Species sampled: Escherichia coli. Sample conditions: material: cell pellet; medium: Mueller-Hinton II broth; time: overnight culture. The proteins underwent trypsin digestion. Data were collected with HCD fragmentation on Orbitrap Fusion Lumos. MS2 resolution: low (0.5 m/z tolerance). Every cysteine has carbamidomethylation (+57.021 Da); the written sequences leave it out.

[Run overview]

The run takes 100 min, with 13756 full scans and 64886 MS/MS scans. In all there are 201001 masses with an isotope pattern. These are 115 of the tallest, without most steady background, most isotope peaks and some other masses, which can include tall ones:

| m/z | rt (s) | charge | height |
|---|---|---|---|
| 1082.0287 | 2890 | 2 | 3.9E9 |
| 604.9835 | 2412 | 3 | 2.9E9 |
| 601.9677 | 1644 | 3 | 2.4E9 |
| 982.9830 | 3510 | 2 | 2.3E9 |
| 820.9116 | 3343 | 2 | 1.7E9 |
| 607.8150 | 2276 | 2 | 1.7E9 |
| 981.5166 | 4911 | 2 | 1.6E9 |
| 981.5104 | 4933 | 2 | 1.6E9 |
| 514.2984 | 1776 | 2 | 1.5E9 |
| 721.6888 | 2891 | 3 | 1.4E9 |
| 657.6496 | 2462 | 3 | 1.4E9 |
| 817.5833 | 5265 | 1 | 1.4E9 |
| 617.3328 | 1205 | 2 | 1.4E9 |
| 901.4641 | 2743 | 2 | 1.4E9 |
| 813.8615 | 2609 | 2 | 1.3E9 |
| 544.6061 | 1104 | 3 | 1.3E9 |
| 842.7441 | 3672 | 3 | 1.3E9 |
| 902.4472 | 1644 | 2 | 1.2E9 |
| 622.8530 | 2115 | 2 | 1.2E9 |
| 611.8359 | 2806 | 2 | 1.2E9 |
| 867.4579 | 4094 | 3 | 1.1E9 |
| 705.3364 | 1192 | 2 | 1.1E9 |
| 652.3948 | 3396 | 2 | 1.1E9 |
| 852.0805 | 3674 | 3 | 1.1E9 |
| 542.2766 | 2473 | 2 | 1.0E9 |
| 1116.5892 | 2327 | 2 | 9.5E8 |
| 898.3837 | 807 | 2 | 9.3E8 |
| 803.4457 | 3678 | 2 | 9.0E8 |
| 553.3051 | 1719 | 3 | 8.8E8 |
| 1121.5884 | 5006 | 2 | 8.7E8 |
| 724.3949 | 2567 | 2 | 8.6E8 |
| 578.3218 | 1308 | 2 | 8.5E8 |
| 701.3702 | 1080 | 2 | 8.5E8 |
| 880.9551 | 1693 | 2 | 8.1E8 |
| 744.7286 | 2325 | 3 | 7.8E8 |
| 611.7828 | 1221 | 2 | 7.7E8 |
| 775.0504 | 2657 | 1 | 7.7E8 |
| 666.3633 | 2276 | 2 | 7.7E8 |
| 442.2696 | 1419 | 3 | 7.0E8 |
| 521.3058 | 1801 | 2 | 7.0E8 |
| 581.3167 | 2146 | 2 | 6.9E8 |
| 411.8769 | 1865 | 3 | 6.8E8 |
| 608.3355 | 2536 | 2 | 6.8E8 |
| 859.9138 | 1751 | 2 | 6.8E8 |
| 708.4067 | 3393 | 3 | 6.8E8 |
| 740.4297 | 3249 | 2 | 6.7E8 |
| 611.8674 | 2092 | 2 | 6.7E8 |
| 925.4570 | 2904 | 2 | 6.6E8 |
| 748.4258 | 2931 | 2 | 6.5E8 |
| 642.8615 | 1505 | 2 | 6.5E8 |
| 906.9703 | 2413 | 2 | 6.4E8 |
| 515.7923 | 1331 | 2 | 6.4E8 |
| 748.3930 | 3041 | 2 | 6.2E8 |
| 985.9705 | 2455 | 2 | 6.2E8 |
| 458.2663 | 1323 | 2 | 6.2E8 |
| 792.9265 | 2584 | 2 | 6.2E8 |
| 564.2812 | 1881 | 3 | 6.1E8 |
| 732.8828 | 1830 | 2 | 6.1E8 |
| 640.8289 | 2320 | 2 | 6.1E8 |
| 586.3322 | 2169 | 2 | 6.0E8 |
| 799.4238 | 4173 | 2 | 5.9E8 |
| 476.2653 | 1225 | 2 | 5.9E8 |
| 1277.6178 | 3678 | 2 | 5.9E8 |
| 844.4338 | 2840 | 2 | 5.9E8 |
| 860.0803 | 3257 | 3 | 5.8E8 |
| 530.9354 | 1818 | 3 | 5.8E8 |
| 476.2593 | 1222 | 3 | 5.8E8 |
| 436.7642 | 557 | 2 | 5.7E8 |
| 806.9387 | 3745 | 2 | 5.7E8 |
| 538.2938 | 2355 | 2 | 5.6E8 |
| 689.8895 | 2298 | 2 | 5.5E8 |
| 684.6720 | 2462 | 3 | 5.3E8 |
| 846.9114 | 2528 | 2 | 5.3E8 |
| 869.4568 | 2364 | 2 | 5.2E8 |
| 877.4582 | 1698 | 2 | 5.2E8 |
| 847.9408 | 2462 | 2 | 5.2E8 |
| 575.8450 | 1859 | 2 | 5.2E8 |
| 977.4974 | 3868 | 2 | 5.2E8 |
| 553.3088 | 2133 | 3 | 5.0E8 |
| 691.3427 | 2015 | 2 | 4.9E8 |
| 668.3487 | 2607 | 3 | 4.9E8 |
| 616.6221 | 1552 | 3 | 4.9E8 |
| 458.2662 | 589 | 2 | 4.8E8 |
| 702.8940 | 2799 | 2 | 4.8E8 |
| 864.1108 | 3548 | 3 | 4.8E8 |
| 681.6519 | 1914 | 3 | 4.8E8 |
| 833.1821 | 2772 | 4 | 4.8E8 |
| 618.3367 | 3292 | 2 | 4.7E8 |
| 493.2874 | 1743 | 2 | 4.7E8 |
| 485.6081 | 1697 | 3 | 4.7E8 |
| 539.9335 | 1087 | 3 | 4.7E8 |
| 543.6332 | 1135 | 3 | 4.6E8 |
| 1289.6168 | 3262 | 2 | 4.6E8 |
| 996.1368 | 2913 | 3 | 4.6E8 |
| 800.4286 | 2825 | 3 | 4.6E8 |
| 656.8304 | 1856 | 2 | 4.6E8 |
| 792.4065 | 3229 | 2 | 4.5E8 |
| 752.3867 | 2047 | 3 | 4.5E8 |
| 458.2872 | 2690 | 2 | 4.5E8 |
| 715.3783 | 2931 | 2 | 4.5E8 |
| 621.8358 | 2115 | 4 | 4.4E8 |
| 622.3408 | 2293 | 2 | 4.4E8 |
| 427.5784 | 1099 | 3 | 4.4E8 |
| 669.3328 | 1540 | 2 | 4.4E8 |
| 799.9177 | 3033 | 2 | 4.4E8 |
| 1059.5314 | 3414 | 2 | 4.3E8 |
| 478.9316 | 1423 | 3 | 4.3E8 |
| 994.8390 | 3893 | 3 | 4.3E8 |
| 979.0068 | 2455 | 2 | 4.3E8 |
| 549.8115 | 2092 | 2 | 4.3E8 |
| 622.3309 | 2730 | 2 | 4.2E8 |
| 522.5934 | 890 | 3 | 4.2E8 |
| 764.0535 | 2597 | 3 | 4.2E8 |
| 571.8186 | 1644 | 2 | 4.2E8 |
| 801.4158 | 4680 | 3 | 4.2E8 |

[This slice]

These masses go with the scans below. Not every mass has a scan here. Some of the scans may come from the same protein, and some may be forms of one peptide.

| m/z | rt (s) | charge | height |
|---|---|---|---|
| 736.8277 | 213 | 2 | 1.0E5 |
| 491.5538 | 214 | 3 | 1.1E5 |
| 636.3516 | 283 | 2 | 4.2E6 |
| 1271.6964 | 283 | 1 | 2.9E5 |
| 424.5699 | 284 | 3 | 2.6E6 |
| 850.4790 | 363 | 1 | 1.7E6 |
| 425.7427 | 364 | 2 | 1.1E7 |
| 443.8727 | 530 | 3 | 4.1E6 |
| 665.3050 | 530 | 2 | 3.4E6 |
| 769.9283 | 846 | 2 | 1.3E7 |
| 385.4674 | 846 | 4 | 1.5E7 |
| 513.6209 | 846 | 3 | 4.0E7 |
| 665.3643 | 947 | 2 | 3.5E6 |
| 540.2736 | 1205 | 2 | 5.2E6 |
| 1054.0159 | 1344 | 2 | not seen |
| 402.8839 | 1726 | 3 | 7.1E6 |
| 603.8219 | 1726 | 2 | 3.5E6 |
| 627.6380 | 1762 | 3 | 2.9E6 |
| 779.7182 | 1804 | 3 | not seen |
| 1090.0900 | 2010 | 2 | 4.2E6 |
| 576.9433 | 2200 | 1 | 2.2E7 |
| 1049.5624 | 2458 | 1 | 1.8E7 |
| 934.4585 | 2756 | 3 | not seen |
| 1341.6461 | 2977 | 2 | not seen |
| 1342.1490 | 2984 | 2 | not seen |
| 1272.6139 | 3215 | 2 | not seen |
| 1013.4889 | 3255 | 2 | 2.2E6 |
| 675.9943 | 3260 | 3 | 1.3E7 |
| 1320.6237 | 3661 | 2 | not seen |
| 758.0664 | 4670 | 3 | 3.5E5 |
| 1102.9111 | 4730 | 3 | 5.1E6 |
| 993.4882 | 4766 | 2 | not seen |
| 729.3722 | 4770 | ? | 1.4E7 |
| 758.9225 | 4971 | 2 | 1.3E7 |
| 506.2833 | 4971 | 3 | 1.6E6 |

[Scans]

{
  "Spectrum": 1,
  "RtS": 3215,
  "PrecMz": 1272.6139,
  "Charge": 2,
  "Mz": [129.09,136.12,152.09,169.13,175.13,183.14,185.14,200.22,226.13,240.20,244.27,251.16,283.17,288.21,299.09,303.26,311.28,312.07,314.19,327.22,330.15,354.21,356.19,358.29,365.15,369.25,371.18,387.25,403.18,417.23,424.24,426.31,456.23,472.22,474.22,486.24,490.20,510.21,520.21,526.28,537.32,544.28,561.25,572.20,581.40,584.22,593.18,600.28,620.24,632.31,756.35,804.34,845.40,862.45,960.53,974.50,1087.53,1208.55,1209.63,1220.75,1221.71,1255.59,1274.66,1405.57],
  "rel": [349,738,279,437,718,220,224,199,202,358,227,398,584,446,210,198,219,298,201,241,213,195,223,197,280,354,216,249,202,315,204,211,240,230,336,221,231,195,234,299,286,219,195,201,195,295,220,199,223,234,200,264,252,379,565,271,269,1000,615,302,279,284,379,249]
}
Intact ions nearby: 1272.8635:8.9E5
Best hit: IHNGDM[Oxidation]QQTVFGILGINEEEQR
Probability correct: 90%
Other candidates: n/a
From: Aspartate--tRNA ligase (aspS, Q8XCI7)
Annotated peaks: 175.13 y1, 251.16 b2, 537.32 b5, 365.15 b3, 974.50 y8, 1087.53 y9, 804.34 y6, 520.21 b5-NH3, 544.28 y4-NH3, 303.26 y2, 561.25 y4

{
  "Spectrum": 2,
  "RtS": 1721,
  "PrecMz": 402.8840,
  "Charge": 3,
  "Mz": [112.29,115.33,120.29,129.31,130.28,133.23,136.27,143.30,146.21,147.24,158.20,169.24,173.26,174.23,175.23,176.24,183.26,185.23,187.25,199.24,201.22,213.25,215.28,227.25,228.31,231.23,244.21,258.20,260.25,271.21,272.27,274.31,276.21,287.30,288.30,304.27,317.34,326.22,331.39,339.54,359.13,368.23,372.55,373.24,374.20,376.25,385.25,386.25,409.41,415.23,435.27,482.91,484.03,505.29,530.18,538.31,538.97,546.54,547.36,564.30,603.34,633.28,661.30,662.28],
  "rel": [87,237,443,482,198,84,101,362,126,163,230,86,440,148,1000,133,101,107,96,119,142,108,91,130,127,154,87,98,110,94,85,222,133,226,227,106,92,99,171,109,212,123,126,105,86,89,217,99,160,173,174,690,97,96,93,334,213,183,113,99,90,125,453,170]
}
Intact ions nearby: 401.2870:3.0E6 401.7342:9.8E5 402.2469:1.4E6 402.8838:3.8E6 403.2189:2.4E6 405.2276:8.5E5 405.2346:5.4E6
Best hit: GGQFRPEFLR
Probability correct: 99%
Other candidates: n/a
From: Disulfide-bond oxidoreductase YfcG (yfcG, P77526)
Annotated peaks: 175.23 y1, 482.91 y7++, 661.30 y5, 120.29 immonium F, 288.30 y2, 435.27 y3, 331.39 y5++, 662.28 y5 isotope, 409.41 y6++, 564.30 y4

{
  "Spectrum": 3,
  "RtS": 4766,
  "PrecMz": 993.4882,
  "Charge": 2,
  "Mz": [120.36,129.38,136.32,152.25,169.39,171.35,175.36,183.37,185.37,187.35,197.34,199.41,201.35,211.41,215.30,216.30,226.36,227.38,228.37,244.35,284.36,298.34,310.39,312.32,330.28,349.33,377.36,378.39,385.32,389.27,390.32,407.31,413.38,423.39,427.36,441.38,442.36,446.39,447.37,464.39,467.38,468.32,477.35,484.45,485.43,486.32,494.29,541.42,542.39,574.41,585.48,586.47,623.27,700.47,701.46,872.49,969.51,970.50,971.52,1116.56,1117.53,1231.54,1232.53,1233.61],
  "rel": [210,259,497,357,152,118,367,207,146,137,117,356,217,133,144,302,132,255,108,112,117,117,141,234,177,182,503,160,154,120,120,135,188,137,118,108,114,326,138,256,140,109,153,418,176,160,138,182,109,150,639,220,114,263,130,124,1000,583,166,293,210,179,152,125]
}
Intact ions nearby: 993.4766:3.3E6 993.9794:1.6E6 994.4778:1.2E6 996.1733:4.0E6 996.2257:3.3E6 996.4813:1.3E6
Best hit: unknown

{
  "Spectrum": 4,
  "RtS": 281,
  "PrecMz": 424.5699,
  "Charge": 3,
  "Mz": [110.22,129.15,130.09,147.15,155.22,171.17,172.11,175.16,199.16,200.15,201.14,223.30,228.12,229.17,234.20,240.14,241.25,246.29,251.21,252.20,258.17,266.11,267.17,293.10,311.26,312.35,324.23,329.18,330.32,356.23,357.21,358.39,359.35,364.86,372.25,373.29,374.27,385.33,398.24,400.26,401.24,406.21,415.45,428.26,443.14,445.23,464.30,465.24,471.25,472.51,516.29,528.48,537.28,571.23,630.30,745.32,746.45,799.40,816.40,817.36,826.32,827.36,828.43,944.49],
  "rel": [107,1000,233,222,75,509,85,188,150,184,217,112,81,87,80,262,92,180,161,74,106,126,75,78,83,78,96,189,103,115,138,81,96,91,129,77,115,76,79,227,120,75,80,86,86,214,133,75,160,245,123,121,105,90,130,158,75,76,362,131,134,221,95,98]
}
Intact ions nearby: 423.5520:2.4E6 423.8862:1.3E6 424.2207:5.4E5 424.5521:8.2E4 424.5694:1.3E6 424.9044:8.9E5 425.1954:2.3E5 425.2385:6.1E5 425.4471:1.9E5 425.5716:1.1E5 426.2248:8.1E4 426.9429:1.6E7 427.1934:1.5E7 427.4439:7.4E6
Best hit: VVEKADNAAQVK
Probability correct: 99%
Other candidates: n/a
From: Soluble cytochrome b562 (cybC, P0ABE8)
Annotated peaks: 129.15 y1-H2O, 171.17 a2, 816.40 y8, 147.15 y1, 827.36 b8, 445.23 y4, 246.29 y2, 745.32 y7, 199.16 b2, 357.21 y3-NH3, 817.36 y8 isotope, 630.30 y6, 516.29 y5, 374.27 y3, 356.23 y3-H2O, 223.30 y4++, 537.28 y10++, 944.49 y9, 828.43 b8 isotope, 428.26 y4-NH3 or a4, 228.12 y2-H2O, 746.45 y7 isotope

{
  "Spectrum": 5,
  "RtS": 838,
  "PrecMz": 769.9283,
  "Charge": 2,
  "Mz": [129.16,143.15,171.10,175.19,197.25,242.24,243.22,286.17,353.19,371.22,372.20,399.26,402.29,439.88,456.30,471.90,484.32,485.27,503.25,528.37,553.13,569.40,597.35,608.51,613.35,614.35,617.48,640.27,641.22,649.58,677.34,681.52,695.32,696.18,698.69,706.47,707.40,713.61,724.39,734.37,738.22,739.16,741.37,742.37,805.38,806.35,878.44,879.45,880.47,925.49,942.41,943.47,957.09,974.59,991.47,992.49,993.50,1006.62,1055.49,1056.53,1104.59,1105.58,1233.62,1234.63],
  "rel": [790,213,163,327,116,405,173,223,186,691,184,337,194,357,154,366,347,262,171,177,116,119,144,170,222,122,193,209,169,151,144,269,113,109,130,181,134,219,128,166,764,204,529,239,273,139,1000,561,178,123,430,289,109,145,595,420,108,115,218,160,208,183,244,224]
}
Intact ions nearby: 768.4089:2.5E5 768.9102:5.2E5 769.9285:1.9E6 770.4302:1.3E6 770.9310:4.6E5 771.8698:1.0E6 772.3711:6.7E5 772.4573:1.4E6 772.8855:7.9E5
Best hit: LKEIIHQQM[Oxidation]GGLR
Probability correct: 99%
Other candidates: n/a
From: Inosine-5'-monophosphate dehydrogenase (guaB, P0ADG8)
Annotated peaks: 371.22 b3, 942.41 y8, 242.24 b2, 471.90 y8++, 484.32 b4, 175.19 y1, 943.47 y8 isotope, 805.38 y7, 1233.62 b11-H2O, 713.61 y12++, 1055.49 y9, 402.29 y4, 353.19 b3-H2O, 372.20 b3 isotope, 706.47 a6, 528.37 y9++, 734.37 b6, 1056.53 y9 isotope, 456.30 a4, 649.58 y11++, 597.35 b5, 677.34 y6, 806.35 y7 isotope, 569.40 a5

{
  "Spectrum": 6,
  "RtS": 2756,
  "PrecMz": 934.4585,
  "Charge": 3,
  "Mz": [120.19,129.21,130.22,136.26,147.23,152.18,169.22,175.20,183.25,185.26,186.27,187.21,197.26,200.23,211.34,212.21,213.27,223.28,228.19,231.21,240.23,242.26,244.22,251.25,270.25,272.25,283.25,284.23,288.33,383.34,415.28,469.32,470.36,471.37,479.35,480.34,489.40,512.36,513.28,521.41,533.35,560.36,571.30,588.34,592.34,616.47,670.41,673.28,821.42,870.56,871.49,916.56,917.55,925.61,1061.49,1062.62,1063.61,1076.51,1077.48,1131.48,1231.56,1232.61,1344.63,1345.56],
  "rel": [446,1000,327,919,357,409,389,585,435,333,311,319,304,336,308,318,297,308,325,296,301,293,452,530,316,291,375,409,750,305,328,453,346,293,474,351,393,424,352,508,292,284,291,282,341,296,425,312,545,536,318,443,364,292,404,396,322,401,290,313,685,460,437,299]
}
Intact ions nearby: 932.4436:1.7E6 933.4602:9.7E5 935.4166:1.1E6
Compared with scan 1, this peptide measures about 257.14 Da heavier. The peaks in common include scan 1's b2. Shifted by that mass: that scan's y2 to 560.36 (y4 here), y6 to 1061.49 (y8 here), y8 to 1231.56 (y10 here).
Best hit: IHNGDM[Oxidation]QQTVFGILGINEEEQREK
Probability correct: 90%
Other candidates: n/a
From: Aspartate--tRNA ligase (aspS, Q8XCI7)
Annotated peaks: 1231.56 y10, 251.25 b2, 521.41 b9++, 1232.61 y10 isotope, 120.19 immonium F, 1344.63 y11 or b12, 183.25 b3++, 1061.49 y8, 147.23 y1, 673.28 b12++, 616.47 y10++, 560.36 y4

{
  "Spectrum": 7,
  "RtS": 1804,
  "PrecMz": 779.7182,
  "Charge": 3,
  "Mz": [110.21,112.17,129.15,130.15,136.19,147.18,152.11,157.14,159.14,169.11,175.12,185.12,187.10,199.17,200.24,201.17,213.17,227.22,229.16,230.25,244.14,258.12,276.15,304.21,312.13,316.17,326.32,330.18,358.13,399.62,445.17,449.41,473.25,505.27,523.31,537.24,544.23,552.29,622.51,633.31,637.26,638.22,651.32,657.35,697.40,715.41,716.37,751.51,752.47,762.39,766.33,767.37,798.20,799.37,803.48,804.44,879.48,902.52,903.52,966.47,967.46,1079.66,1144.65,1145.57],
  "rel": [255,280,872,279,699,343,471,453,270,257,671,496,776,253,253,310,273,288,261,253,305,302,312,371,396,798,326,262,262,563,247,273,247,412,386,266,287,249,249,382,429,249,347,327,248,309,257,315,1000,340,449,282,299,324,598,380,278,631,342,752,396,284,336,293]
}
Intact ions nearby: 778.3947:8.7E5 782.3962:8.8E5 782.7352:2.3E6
Best hit: IAKM[Oxidation]YVDEIFSGLDYANFPK
Probability correct: 90%
Other candidates: n/a
From: GTP cyclohydrolase 1 (folE, P0A6T7)
Annotated peaks: 966.47 b8, 136.19 immonium Y, 185.12 b2, 157.14 a2, 505.27 y4, 312.13 b5++, 967.46 y8, 147.18 y1, 657.35 b11++, 244.14 y2, 227.22 y2-NH3, 1079.66 b9

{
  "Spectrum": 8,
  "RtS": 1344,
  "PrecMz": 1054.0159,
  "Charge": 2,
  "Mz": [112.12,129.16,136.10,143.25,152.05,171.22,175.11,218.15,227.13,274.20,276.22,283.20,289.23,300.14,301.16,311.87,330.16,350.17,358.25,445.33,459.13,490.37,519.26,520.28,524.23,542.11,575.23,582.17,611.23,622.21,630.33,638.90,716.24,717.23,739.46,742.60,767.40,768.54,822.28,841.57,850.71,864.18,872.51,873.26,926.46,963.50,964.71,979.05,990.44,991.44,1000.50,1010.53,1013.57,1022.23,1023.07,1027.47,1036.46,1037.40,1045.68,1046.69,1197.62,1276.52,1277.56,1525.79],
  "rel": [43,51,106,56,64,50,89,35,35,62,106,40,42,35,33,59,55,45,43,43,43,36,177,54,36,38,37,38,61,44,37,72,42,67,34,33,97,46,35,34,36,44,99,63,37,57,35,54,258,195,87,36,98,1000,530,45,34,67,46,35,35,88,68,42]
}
Best hit: GLETPLRPPVHEM[Oxidation]DNETR
Probability correct: 90%
Other candidates: n/a
From: GTP cyclohydrolase 1 (folE, P0A6T7)
Annotated peaks: 519.26 y4, 276.22 y2, 767.40 b7, 175.11 y1, 611.23 b6, 143.25 a2, 520.28 y4 isotope, 171.22 b2, 768.54 b7 isotope, 1197.62 b11, 300.14 b3, 739.46 a7

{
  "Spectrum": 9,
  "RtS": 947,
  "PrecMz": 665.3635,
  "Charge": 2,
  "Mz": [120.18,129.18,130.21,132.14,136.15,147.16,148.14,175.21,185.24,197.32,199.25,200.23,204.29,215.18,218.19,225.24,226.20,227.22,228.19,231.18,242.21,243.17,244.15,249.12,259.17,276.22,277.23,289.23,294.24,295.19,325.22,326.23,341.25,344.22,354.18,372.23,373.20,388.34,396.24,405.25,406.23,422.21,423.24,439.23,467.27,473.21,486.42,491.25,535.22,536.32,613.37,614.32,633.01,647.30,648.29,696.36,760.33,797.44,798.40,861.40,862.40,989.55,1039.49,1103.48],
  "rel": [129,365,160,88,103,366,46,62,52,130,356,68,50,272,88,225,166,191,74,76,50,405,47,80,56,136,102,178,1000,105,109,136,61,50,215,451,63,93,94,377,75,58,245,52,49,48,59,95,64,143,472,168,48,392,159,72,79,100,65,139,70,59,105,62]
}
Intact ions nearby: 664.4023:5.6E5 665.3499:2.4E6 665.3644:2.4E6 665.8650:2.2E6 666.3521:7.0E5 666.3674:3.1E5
Best hit: ILNQTM[Oxidation]PQVAAK
Probability correct: 99%
Other candidates: n/a
From: UDP-N-acetylglucosamine--N-acetylmuramyl-(pentapeptide) pyrophosphoryl-undecaprenol N-acetylglucosamine transferase (murG, Q8X9Y8)
Annotated peaks: 613.37 y6, 147.16 y1, 129.18 y1-H2O, 199.25 a2, 227.22 b2, 289.23 y3, 614.32 y6 isotope, 861.40 y8, 797.44 b7-NH3, 388.34 y4, 218.19 y2, 760.33 y7, 862.40 y8 isotope, 798.40 b7-NH3 isotope, 1103.48 y10, 341.25 b3, 989.55 y9, 422.21 y8-H2O++

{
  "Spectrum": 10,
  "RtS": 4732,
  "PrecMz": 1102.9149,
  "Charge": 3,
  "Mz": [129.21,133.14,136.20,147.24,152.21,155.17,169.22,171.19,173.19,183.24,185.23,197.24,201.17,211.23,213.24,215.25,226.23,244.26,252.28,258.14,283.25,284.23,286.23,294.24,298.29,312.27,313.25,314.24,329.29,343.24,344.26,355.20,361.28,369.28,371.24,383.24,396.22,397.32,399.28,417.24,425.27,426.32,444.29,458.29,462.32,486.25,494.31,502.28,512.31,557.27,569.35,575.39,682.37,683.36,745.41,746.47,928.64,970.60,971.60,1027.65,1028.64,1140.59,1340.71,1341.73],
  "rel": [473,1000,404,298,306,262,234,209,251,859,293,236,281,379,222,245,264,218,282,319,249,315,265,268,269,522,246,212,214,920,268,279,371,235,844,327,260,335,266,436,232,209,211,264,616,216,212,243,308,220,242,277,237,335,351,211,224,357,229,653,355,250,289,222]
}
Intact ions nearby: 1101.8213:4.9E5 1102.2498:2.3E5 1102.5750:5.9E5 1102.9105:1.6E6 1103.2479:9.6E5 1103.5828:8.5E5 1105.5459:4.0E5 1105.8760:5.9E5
Best hit: LSCPITAEDTSGTLYDKLAELGPQGLITTLK selected as M+1
Probability correct: 90%
Other candidates: n/a
From: Methionyl-tRNA formyltransferase (fmt, Q8X8F1)
Annotated peaks: 343.24 b3-H2O or y3-H2O, 183.24 b2-H2O, 1027.65 y10, 462.32 y4, 129.21 y1-H2O, 136.20 immonium Y, 361.28 y3, 970.60 y9, 1028.64 y10 isotope, 745.41 y7, 147.24 y1, 1340.71 y13, 201.17 b2, 575.39 y5, 458.29 b4, 173.19 a2, 971.60 y9 isotope, 1341.73 y13 isotope, 444.29 y4-H2O, 746.47 y7 isotope

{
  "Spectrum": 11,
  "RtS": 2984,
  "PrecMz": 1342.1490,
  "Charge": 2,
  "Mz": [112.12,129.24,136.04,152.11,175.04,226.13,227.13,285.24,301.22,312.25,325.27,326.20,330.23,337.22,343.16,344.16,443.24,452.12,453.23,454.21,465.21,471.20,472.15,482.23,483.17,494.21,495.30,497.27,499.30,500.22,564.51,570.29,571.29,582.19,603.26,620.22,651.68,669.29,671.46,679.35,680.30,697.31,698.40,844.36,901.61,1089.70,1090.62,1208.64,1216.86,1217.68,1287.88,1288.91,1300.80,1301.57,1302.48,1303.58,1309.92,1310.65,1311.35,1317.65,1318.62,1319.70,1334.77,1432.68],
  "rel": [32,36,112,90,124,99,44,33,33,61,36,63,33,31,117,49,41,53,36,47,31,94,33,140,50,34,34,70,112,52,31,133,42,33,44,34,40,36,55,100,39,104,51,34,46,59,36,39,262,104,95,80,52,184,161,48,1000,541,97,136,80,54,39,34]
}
Best hit: ADRQPEFTQIDVETSFM[Oxidation]TAPQVR selected as M+1
Probability correct: 90%
Other candidates: n/a
From: Aspartate--tRNA ligase (aspS, Q8XCI7)
Annotated peaks: 1301.57 b11, 1302.48 b11 isotope, 482.23 y4-NH3, 570.29 y5, 175.04 y1, 343.16 b3, 499.30 y4, 697.31 b6, 679.35 b6-H2O, 471.20 b4, 326.20 b3-NH3, 671.46 y6, 698.40 b6 isotope, 483.17 y4-NH3 isotope, 454.21 b4-NH3, 571.29 y5 isotope, 443.24 a4, 325.27 b3-H2O, 669.29 a6, 844.36 b7, 472.15 b4 isotope

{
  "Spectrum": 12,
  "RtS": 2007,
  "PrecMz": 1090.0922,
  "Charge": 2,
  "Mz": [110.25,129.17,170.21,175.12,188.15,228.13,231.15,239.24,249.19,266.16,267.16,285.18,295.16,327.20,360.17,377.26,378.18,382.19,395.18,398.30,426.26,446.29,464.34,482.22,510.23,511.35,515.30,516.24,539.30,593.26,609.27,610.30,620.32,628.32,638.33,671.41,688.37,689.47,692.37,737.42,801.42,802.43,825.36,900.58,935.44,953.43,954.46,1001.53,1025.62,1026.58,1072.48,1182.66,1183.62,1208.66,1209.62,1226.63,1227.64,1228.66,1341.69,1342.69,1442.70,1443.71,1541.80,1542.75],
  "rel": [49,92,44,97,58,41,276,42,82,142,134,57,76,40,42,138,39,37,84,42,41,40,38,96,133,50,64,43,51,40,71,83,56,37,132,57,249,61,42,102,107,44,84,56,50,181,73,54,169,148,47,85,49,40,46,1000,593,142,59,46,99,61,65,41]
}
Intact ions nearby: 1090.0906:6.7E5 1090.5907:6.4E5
Best hit: KHESGVVTDPQTVLPTTTLR
Probability correct: 99%
Other candidates: n/a
From: Inosine-5'-monophosphate dehydrogenase (guaB, P0ADG8)
Annotated peaks: 1226.63 y11, 1227.64 y11 isotope, 688.37 y6, 953.43 b9, 266.16 b2, 377.26 b3-H2O, 638.33 b6, 801.42 y7, 737.42 b7, 1442.70 y13, 175.12 y1, 482.22 b4, 395.18 b3, 610.30 a6, 249.19 b2-NH3, 954.46 b9 isotope, 1541.80 y14, 1443.71 y13 isotope, 689.47 y6 isotope, 1341.69 y12, 620.32 b6-H2O, 900.58 y8, 1001.53 y9, 539.30 b5, 935.44 b9-H2O, 1209.62 y11-NH3, 1342.69 y12 isotope, 802.43 y7 isotope, 1542.75 y14 isotope, 1208.66 y11-H2O, 464.34 b4-H2O

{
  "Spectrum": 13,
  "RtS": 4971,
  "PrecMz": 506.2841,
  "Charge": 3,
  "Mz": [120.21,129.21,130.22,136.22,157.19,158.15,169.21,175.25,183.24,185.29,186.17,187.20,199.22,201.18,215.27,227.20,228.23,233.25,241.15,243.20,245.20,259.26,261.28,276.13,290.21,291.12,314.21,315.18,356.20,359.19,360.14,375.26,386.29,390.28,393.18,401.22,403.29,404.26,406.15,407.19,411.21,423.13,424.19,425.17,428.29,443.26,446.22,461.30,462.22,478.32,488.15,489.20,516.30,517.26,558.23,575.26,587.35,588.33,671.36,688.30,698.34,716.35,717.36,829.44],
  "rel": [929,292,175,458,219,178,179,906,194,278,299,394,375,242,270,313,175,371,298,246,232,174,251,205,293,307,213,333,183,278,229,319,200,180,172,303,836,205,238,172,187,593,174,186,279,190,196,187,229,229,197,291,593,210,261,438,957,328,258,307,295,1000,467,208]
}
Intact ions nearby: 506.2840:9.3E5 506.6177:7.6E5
Best hit: FLNAEIIEAILDR
Probability correct: 99%
Other candidates: n/a
From: Aspartate--tRNA ligase (aspS, Q8XCI7)
Annotated peaks: 716.35 y6, 587.35 y5, 120.21 immonium F, 175.25 y1, 403.29 y3, 516.30 y4, 717.36 y6 isotope, 575.26 b5, 233.25 a2, 588.33 y5 isotope, 375.26 b3, 688.30 b6, 401.22 b7++, 290.21 y2, 428.29 b4-H2O, 359.19 y6++, 558.23 b5-NH3 or b10++, 261.28 b2, 243.20 b2-H2O, 157.19 y1-H2O, 517.26 y4 isotope, 829.44 y7, 404.26 y3 isotope, 446.22 b4

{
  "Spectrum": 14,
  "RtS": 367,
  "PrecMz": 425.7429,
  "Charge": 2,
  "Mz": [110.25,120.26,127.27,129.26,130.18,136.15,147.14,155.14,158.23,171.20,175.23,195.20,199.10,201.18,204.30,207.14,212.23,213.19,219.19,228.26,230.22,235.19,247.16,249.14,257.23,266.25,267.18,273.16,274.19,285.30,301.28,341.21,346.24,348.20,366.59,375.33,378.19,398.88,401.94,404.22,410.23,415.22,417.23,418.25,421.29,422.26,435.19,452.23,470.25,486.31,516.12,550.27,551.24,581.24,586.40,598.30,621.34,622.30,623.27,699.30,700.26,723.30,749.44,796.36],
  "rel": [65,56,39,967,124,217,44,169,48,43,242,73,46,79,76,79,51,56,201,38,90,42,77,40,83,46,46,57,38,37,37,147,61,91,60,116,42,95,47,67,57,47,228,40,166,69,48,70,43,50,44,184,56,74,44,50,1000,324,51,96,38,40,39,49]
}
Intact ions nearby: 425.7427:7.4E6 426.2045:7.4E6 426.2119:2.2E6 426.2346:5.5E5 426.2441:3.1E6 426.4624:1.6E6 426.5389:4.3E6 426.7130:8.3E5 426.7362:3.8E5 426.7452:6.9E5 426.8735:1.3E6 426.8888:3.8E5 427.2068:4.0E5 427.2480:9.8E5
Best hit: TKAEFVR
Probability correct: 99%
Other candidates: n/a
From: Inosine-5'-monophosphate dehydrogenase (guaB, P0ADG8)
Annotated peaks: 621.34 y5, 622.30 y5 isotope, 175.23 y1, 550.27 y4, 421.29 y3, 375.33 y6++, 230.22 b2, 257.23 y2-NH3, 404.22 y3-NH3, 273.16 a3, 551.24 y4 isotope, 213.19 b2-NH3, 212.23 b2-H2O, 749.44 y6, 274.19 y2, 301.28 b3

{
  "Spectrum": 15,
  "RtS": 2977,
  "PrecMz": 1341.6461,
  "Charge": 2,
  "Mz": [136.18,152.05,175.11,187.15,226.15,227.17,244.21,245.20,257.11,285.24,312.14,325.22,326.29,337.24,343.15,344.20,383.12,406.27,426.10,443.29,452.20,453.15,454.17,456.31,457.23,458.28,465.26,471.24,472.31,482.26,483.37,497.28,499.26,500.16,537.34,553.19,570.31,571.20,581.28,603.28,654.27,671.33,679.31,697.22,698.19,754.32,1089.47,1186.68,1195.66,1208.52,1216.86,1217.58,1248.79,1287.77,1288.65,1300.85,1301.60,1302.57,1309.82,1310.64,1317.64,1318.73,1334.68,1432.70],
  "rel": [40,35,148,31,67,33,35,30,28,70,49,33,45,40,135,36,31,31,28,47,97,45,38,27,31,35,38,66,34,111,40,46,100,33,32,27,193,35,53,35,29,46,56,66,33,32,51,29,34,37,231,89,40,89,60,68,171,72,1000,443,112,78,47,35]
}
Best hit: ADRQPEFTQIDVETSFM[Oxidation]TAPQVR
Probability correct: 90%
Other candidates: n/a
From: Aspartate--tRNA ligase (aspS, Q8XCI7)
Annotated peaks: 570.31 y5, 1301.60 b11, 175.11 y1, 343.15 b3, 482.26 y4-NH3, 499.26 y4, 1302.57 b11 isotope, 471.24 b4, 697.22 b6, 679.31 b6-H2O, 443.29 a4, 671.33 y6, 483.37 y4-NH3 isotope, 1248.79 y21++, 571.20 y5 isotope, 325.22 b3-H2O, 698.19 b6 isotope, 500.16 y4 isotope, 187.15 b2, 654.27 y6-NH3, 1186.68 b10, 257.11 y2-NH3

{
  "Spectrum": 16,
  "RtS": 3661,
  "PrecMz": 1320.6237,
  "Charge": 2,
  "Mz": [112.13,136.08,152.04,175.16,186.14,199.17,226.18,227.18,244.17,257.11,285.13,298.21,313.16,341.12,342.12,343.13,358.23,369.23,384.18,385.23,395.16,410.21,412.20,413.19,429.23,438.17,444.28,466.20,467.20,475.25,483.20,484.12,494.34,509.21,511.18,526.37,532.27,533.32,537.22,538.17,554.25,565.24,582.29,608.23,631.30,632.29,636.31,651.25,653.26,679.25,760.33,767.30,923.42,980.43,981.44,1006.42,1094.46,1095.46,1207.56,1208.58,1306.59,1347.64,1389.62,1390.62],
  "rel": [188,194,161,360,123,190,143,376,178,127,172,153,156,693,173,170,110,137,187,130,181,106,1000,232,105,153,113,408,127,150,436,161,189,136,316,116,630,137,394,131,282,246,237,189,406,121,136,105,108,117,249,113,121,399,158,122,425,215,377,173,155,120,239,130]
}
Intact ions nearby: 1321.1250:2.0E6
Best hit: AAPENAVANAYDM[Oxidation]VINGYEVGGGSVR
Probability correct: 98%
Other candidates: n/a
From: Aspartate--tRNA ligase (aspS, Q8XCI7)
Annotated peaks: 341.12 a4, 532.27 y6, 483.20 b5, 1094.46 y11, 466.20 b5-NH3, 631.30 y7, 980.43 y10, 537.22 b6-NH3, 1207.56 y12, 175.16 y1, 554.25 b6, 760.33 y8, 1095.46 y11 isotope, 136.08 immonium Y, 1208.58 y12 isotope, 484.12 b5 isotope, 981.44 y10 isotope, 1306.59 y13, 475.25 y5, 369.23 b4, 533.32 y6 isotope, 636.31 b7-NH3, 538.17 b6-NH3 isotope, 467.20 b5-NH3 isotope, 257.11 y2-NH3, 923.42 y9, 632.29 y7 isotope, 653.26 b7

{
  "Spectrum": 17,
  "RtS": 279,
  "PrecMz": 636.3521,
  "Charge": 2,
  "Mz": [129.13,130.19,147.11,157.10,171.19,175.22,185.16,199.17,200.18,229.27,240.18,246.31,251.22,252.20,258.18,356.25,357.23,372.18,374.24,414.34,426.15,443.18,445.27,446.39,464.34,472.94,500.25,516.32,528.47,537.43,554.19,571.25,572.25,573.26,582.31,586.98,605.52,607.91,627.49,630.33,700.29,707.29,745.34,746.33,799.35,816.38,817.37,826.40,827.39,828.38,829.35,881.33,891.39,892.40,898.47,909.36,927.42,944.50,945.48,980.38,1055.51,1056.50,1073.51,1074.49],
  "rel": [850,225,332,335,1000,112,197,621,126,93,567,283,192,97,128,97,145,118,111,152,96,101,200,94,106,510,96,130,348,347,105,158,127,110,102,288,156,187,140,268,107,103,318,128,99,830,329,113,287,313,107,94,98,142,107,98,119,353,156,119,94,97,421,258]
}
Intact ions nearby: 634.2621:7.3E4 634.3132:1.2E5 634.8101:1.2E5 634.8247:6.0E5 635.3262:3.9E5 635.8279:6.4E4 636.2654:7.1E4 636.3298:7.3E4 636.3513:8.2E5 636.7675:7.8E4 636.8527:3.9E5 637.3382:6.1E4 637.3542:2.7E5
Same neutral mass as scan 4, at another charge and at about the same time. Shared peaks include scan 4's y3, y4, y5, y6, y7, y8, y9 and y10++.
Best hit: VVEKADNAAQVK
Probability correct: 99%
Other candidates: n/a
From: Soluble cytochrome b562 (cybC, P0ABE8)
Annotated peaks: 171.19 a2, 129.13 y1-H2O, 816.38 y8, 199.17 b2, 472.94 y9++, 1073.51 y10, 944.50 y9, 537.43 y10++, 147.11 y1, 817.37 y8 isotope, 745.34 y7, 586.98 y11++, 827.39 b8, 246.31 y2, 630.33 y6, 1074.49 y10 isotope, 445.27 y4, 945.48 y9 isotope, 357.23 y3-NH3, 627.49 precursor-H2O++, 516.32 y5, 746.33 y7 isotope, 927.42 y9-NH3, 374.24 y3, 898.47 b9, 356.25 y3-H2O, 1056.50 y10-NH3, 1055.51 y10-H2O, 881.33 b9-NH3

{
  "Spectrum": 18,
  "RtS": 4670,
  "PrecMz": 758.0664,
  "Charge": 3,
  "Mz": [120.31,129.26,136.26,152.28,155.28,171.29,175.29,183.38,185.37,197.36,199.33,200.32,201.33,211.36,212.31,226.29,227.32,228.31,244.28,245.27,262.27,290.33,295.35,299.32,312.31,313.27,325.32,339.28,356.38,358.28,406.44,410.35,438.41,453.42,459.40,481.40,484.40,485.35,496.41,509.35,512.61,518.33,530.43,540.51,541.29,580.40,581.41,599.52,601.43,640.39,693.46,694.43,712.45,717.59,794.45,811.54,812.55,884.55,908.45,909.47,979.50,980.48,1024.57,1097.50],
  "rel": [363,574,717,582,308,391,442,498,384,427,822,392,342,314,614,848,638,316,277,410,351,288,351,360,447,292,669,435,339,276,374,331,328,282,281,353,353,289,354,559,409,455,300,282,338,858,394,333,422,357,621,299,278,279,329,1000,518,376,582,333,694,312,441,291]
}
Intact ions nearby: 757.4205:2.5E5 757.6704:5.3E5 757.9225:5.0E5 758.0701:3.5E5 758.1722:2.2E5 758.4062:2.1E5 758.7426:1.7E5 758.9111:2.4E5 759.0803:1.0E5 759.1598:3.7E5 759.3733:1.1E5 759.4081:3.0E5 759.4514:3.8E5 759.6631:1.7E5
Best hit: IIEQPQLSVDAVANTLAGW[Trp->Kynurenin]SR
Probability correct: 85%
Other candidates: n/a
From: UDP-N-acetylglucosamine--N-acetylmuramyl-(pentapeptide) pyrophosphoryl-undecaprenol N-acetylglucosamine transferase (murG, Q8X9Y8)
Annotated peaks: 580.40 y5, 199.33 a2, 979.50 y9, 693.46 y6, 908.45 y8, 509.35 y4, 175.29 y1, 484.40 b4, 262.27 y2, 356.38 b3, 909.47 y8 isotope, 794.45 y7, 980.48 y9 isotope, 694.43 y6 isotope, 244.28 y2-H2O

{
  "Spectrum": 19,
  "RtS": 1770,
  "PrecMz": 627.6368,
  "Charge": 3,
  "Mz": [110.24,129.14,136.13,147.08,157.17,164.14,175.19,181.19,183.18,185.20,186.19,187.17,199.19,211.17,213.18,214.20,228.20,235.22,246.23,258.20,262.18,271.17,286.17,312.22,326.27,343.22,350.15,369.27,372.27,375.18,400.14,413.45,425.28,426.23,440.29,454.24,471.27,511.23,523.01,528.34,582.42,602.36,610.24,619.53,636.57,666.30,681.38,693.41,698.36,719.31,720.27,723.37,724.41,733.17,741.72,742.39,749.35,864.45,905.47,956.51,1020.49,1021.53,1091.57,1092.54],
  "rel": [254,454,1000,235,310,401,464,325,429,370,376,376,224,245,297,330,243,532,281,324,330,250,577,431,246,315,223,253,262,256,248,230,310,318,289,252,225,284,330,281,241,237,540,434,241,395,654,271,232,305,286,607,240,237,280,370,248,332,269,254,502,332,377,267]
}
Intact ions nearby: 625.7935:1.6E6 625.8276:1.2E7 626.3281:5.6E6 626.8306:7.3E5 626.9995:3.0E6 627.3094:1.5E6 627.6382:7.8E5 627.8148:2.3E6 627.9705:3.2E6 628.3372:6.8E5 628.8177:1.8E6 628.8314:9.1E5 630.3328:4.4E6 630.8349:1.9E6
Best hit: ADVLPLDSNHVN[Deamidated]TEEAR
Probability correct: 75%
Other candidates: ADVLPLDSN[Deamidated]HVNTEEAR 15%
The fragments leave the site open.
From: Aspartate--tRNA ligase (aspS, Q8XCI7)
Annotated peaks for the first candidate: 286.17 b3, 175.19 y1, 258.20 a3, 157.17 y1-H2O, 425.28 y11+++, 246.23 y2, 741.72 y13++, 693.41 y12++, 905.47 y16++, 375.18 y3, 956.51 y8, 110.24 immonium H, 454.24 b9-H2O++, 228.20 y2-H2O

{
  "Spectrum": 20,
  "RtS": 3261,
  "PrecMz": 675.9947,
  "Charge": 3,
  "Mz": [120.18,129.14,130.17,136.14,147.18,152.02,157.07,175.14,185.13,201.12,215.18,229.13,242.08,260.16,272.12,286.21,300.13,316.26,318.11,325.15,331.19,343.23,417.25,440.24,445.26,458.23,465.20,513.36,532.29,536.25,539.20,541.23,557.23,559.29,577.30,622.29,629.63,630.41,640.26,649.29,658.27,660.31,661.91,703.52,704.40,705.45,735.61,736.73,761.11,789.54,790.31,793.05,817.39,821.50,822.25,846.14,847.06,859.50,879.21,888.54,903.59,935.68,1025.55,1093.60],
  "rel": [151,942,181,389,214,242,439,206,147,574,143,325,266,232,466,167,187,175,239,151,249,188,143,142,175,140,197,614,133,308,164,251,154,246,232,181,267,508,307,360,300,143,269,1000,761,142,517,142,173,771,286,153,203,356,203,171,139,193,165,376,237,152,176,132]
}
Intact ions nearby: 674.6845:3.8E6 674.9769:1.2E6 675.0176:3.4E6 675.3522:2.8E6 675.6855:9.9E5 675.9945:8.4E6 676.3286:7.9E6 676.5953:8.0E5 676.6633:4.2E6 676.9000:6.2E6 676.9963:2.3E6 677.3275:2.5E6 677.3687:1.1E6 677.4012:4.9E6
Best hit: GVDLGDFPVM[Oxidation]TFAEAERR
Probability correct: 99%
Other candidates: n/a
From: Aspartate--tRNA ligase (aspS, Q8XCI7)
Annotated peaks: 129.14 a2, 735.61 y12++, 272.12 b3, 157.07 b2, 821.50 y14++, 661.91 y11++, 331.19 y2, 175.14 y1, 539.20 b6-H2O, 557.23 b6, 793.05 y13++, 935.68 y16++, 120.18 immonium F, 660.31 y5

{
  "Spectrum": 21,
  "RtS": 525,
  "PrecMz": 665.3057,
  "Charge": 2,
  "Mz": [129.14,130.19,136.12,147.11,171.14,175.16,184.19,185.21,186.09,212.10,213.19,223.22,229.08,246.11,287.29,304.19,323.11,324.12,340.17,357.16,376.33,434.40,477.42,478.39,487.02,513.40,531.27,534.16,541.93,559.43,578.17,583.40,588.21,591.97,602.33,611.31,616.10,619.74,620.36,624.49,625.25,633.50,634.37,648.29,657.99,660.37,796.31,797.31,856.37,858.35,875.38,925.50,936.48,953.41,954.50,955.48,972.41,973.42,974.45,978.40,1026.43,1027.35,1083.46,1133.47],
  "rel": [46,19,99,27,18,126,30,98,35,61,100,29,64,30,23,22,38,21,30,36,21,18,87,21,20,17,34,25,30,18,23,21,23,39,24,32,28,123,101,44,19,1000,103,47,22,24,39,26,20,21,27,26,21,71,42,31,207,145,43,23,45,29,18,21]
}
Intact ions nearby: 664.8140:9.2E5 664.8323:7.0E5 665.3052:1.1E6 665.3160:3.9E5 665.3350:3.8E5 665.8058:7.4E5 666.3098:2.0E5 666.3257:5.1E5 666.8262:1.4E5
Best hit: M[Oxidation]RTEYCGQLR
Probability correct: 99%
Other candidates: n/a
From: Aspartate--tRNA ligase (aspS, Q8XCI7)
Annotated peaks: 633.50 y5, 175.16 y1, 634.37 y5 isotope, 136.12 immonium Y, 1026.43 y8, 591.97 y9++, 796.31 y6, 1027.35 y8 isotope, 797.31 y6 isotope, 925.50 y7, 534.16 b4, 287.29 b2-NH3, 304.19 b2

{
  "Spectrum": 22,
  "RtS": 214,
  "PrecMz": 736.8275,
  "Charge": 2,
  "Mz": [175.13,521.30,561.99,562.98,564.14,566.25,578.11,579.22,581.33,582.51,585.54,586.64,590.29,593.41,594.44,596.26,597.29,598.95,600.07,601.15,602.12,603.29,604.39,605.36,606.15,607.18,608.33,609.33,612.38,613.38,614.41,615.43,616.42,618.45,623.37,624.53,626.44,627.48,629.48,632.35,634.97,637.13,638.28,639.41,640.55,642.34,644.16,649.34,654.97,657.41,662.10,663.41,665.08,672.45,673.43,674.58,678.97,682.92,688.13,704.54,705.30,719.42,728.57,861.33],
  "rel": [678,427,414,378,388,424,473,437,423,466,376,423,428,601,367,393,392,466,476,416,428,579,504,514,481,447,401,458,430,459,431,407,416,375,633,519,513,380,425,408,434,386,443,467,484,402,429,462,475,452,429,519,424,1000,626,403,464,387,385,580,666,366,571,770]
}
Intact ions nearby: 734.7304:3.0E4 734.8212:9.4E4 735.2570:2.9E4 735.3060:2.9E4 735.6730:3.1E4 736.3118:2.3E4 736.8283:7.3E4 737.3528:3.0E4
Best hit: GM[Oxidation]GSLGAM[Oxidation]SKGSSDR
Probability correct: 99%
Other candidates: n/a
From: Inosine-5'-monophosphate dehydrogenase (guaB, P0ADG8)
Annotated peaks: 175.13 y1, 649.34 y6, 590.29 b7, 521.30 y5

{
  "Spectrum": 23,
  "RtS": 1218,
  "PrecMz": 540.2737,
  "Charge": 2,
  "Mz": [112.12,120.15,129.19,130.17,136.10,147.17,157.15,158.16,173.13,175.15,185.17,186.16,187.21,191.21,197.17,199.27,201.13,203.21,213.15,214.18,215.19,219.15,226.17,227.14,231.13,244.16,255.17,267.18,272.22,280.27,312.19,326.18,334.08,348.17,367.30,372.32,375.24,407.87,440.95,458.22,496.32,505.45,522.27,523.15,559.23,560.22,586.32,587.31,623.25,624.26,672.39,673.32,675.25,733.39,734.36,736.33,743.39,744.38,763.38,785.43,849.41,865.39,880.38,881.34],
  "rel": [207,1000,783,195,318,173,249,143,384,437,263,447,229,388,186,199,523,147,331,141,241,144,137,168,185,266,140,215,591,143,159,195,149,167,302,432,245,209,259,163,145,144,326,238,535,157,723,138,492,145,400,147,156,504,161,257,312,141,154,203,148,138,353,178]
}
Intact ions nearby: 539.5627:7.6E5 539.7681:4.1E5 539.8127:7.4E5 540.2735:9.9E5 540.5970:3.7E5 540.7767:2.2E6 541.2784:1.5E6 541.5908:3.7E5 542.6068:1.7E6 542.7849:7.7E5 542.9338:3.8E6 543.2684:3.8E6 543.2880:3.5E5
Best hit: ETLLTM[Oxidation]AER
Probability correct: 90%
Other candidates: n/a
From: UDP-N-acetylglucosamine--N-acetylmuramyl-(pentapeptide) pyrophosphoryl-undecaprenol N-acetylglucosamine transferase (murG, Q8X9Y8)
Annotated peaks: 623.25 y5, 175.15 y1, 213.15 b2-H2O, 522.27 y4, 736.33 y6, 157.15 y1-H2O, 375.24 y3, 326.18 b3-H2O, 231.13 b2, 312.19 y5++, 849.41 y7, 203.21 a2, 624.26 y5 isotope

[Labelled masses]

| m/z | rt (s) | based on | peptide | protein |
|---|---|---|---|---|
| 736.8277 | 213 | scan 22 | GM[Oxidation]GSLGAM[Oxidation]SKGSSDR | guaB |
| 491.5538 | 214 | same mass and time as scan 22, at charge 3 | GM[Oxidation]GSLGAM[Oxidation]SKGSSDR | guaB |
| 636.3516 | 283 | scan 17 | VVEKADNAAQVK | cybC |
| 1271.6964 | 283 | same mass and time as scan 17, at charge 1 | VVEKADNAAQVK | cybC |
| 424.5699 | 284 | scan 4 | VVEKADNAAQVK | cybC |
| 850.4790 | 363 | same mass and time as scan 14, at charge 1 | TKAEFVR | guaB |
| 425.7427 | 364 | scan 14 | TKAEFVR | guaB |
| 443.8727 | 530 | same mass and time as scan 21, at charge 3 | M[Oxidation]RTEYCGQLR | aspS |
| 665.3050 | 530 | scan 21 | M[Oxidation]RTEYCGQLR | aspS |
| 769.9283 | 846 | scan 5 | LKEIIHQQM[Oxidation]GGLR | guaB |
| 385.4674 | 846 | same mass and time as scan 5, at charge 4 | LKEIIHQQM[Oxidation]GGLR | guaB |
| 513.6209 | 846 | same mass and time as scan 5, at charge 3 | LKEIIHQQM[Oxidation]GGLR | guaB |
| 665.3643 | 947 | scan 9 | ILNQTM[Oxidation]PQVAAK | murG |
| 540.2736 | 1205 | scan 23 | ETLLTM[Oxidation]AER | murG |
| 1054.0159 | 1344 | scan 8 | GLETPLRPPVHEM[Oxidation]DNETR | folE |
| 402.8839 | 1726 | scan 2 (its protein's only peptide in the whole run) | GGQFRPEFLR | yfcG (rests on one peptide) |
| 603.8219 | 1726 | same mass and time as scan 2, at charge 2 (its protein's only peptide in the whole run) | GGQFRPEFLR | yfcG (rests on one peptide) |
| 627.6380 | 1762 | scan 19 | ADVLPLDSNHVN[Deamidated]TEEAR (site uncertain) | aspS |
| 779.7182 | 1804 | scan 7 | IAKM[Oxidation]YVDEIFSGLDYANFPK | folE |
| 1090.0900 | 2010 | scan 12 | KHESGVVTDPQTVLPTTTLR | guaB |
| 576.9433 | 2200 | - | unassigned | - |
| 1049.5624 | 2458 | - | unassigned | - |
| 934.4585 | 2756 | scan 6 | IHNGDM[Oxidation]QQTVFGILGINEEEQREK | aspS |
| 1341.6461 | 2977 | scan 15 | ADRQPEFTQIDVETSFM[Oxidation]TAPQVR | aspS |
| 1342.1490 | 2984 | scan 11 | ADRQPEFTQIDVETSFM[Oxidation]TAPQVR selected as M+1 | aspS |
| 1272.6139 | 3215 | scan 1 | IHNGDM[Oxidation]QQTVFGILGINEEEQR | aspS |
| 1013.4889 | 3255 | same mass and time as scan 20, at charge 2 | GVDLGDFPVM[Oxidation]TFAEAERR | aspS |
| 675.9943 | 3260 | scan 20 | GVDLGDFPVM[Oxidation]TFAEAERR | aspS |
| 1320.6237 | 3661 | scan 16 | AAPENAVANAYDM[Oxidation]VINGYEVGGGSVR | aspS |
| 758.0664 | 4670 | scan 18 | IIEQPQLSVDAVANTLAGW[Trp->Kynurenin]SR | murG |
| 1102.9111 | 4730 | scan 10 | LSCPITAEDTSGTLYDKLAELGPQGLITTLK selected as M+1 | fmt |
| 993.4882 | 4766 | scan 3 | unassigned | - |
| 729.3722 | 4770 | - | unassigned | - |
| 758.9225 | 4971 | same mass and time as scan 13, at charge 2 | FLNAEIIEAILDR | aspS |
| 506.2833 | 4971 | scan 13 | FLNAEIIEAILDR | aspS |

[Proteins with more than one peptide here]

- Scans 1, 6, 11, 13, 15, 16, 19, 20 and 21: 8 peptides of Aspartate--tRNA ligase (aspS, Q8XCI7). These scans cover residues 1-10, 105-121, 223-245, 261-278, 371-383 and 464-513 of its 590 residues.
- Scans 5, 12, 14 and 22: 4 peptides of Inosine-5'-monophosphate dehydrogenase (guaB, P0ADG8). These scans cover residues 88-107, 387-401, 427-439 and 455-461 of its 488 residues.
- Scans 7 and 8: 2 peptides of GTP cyclohydrolase 1 (folE, P0A6T7). These scans cover residues 19-36 and 67-86 of its 222 residues.
- Scans 9, 18 and 23: 3 peptides of UDP-N-acetylglucosamine--N-acetylmuramyl-(pentapeptide) pyrophosphoryl-undecaprenol N-acetylglucosamine transferase (murG, Q8X9Y8). These scans cover residues 196-207 and 303-332 of its 355 residues.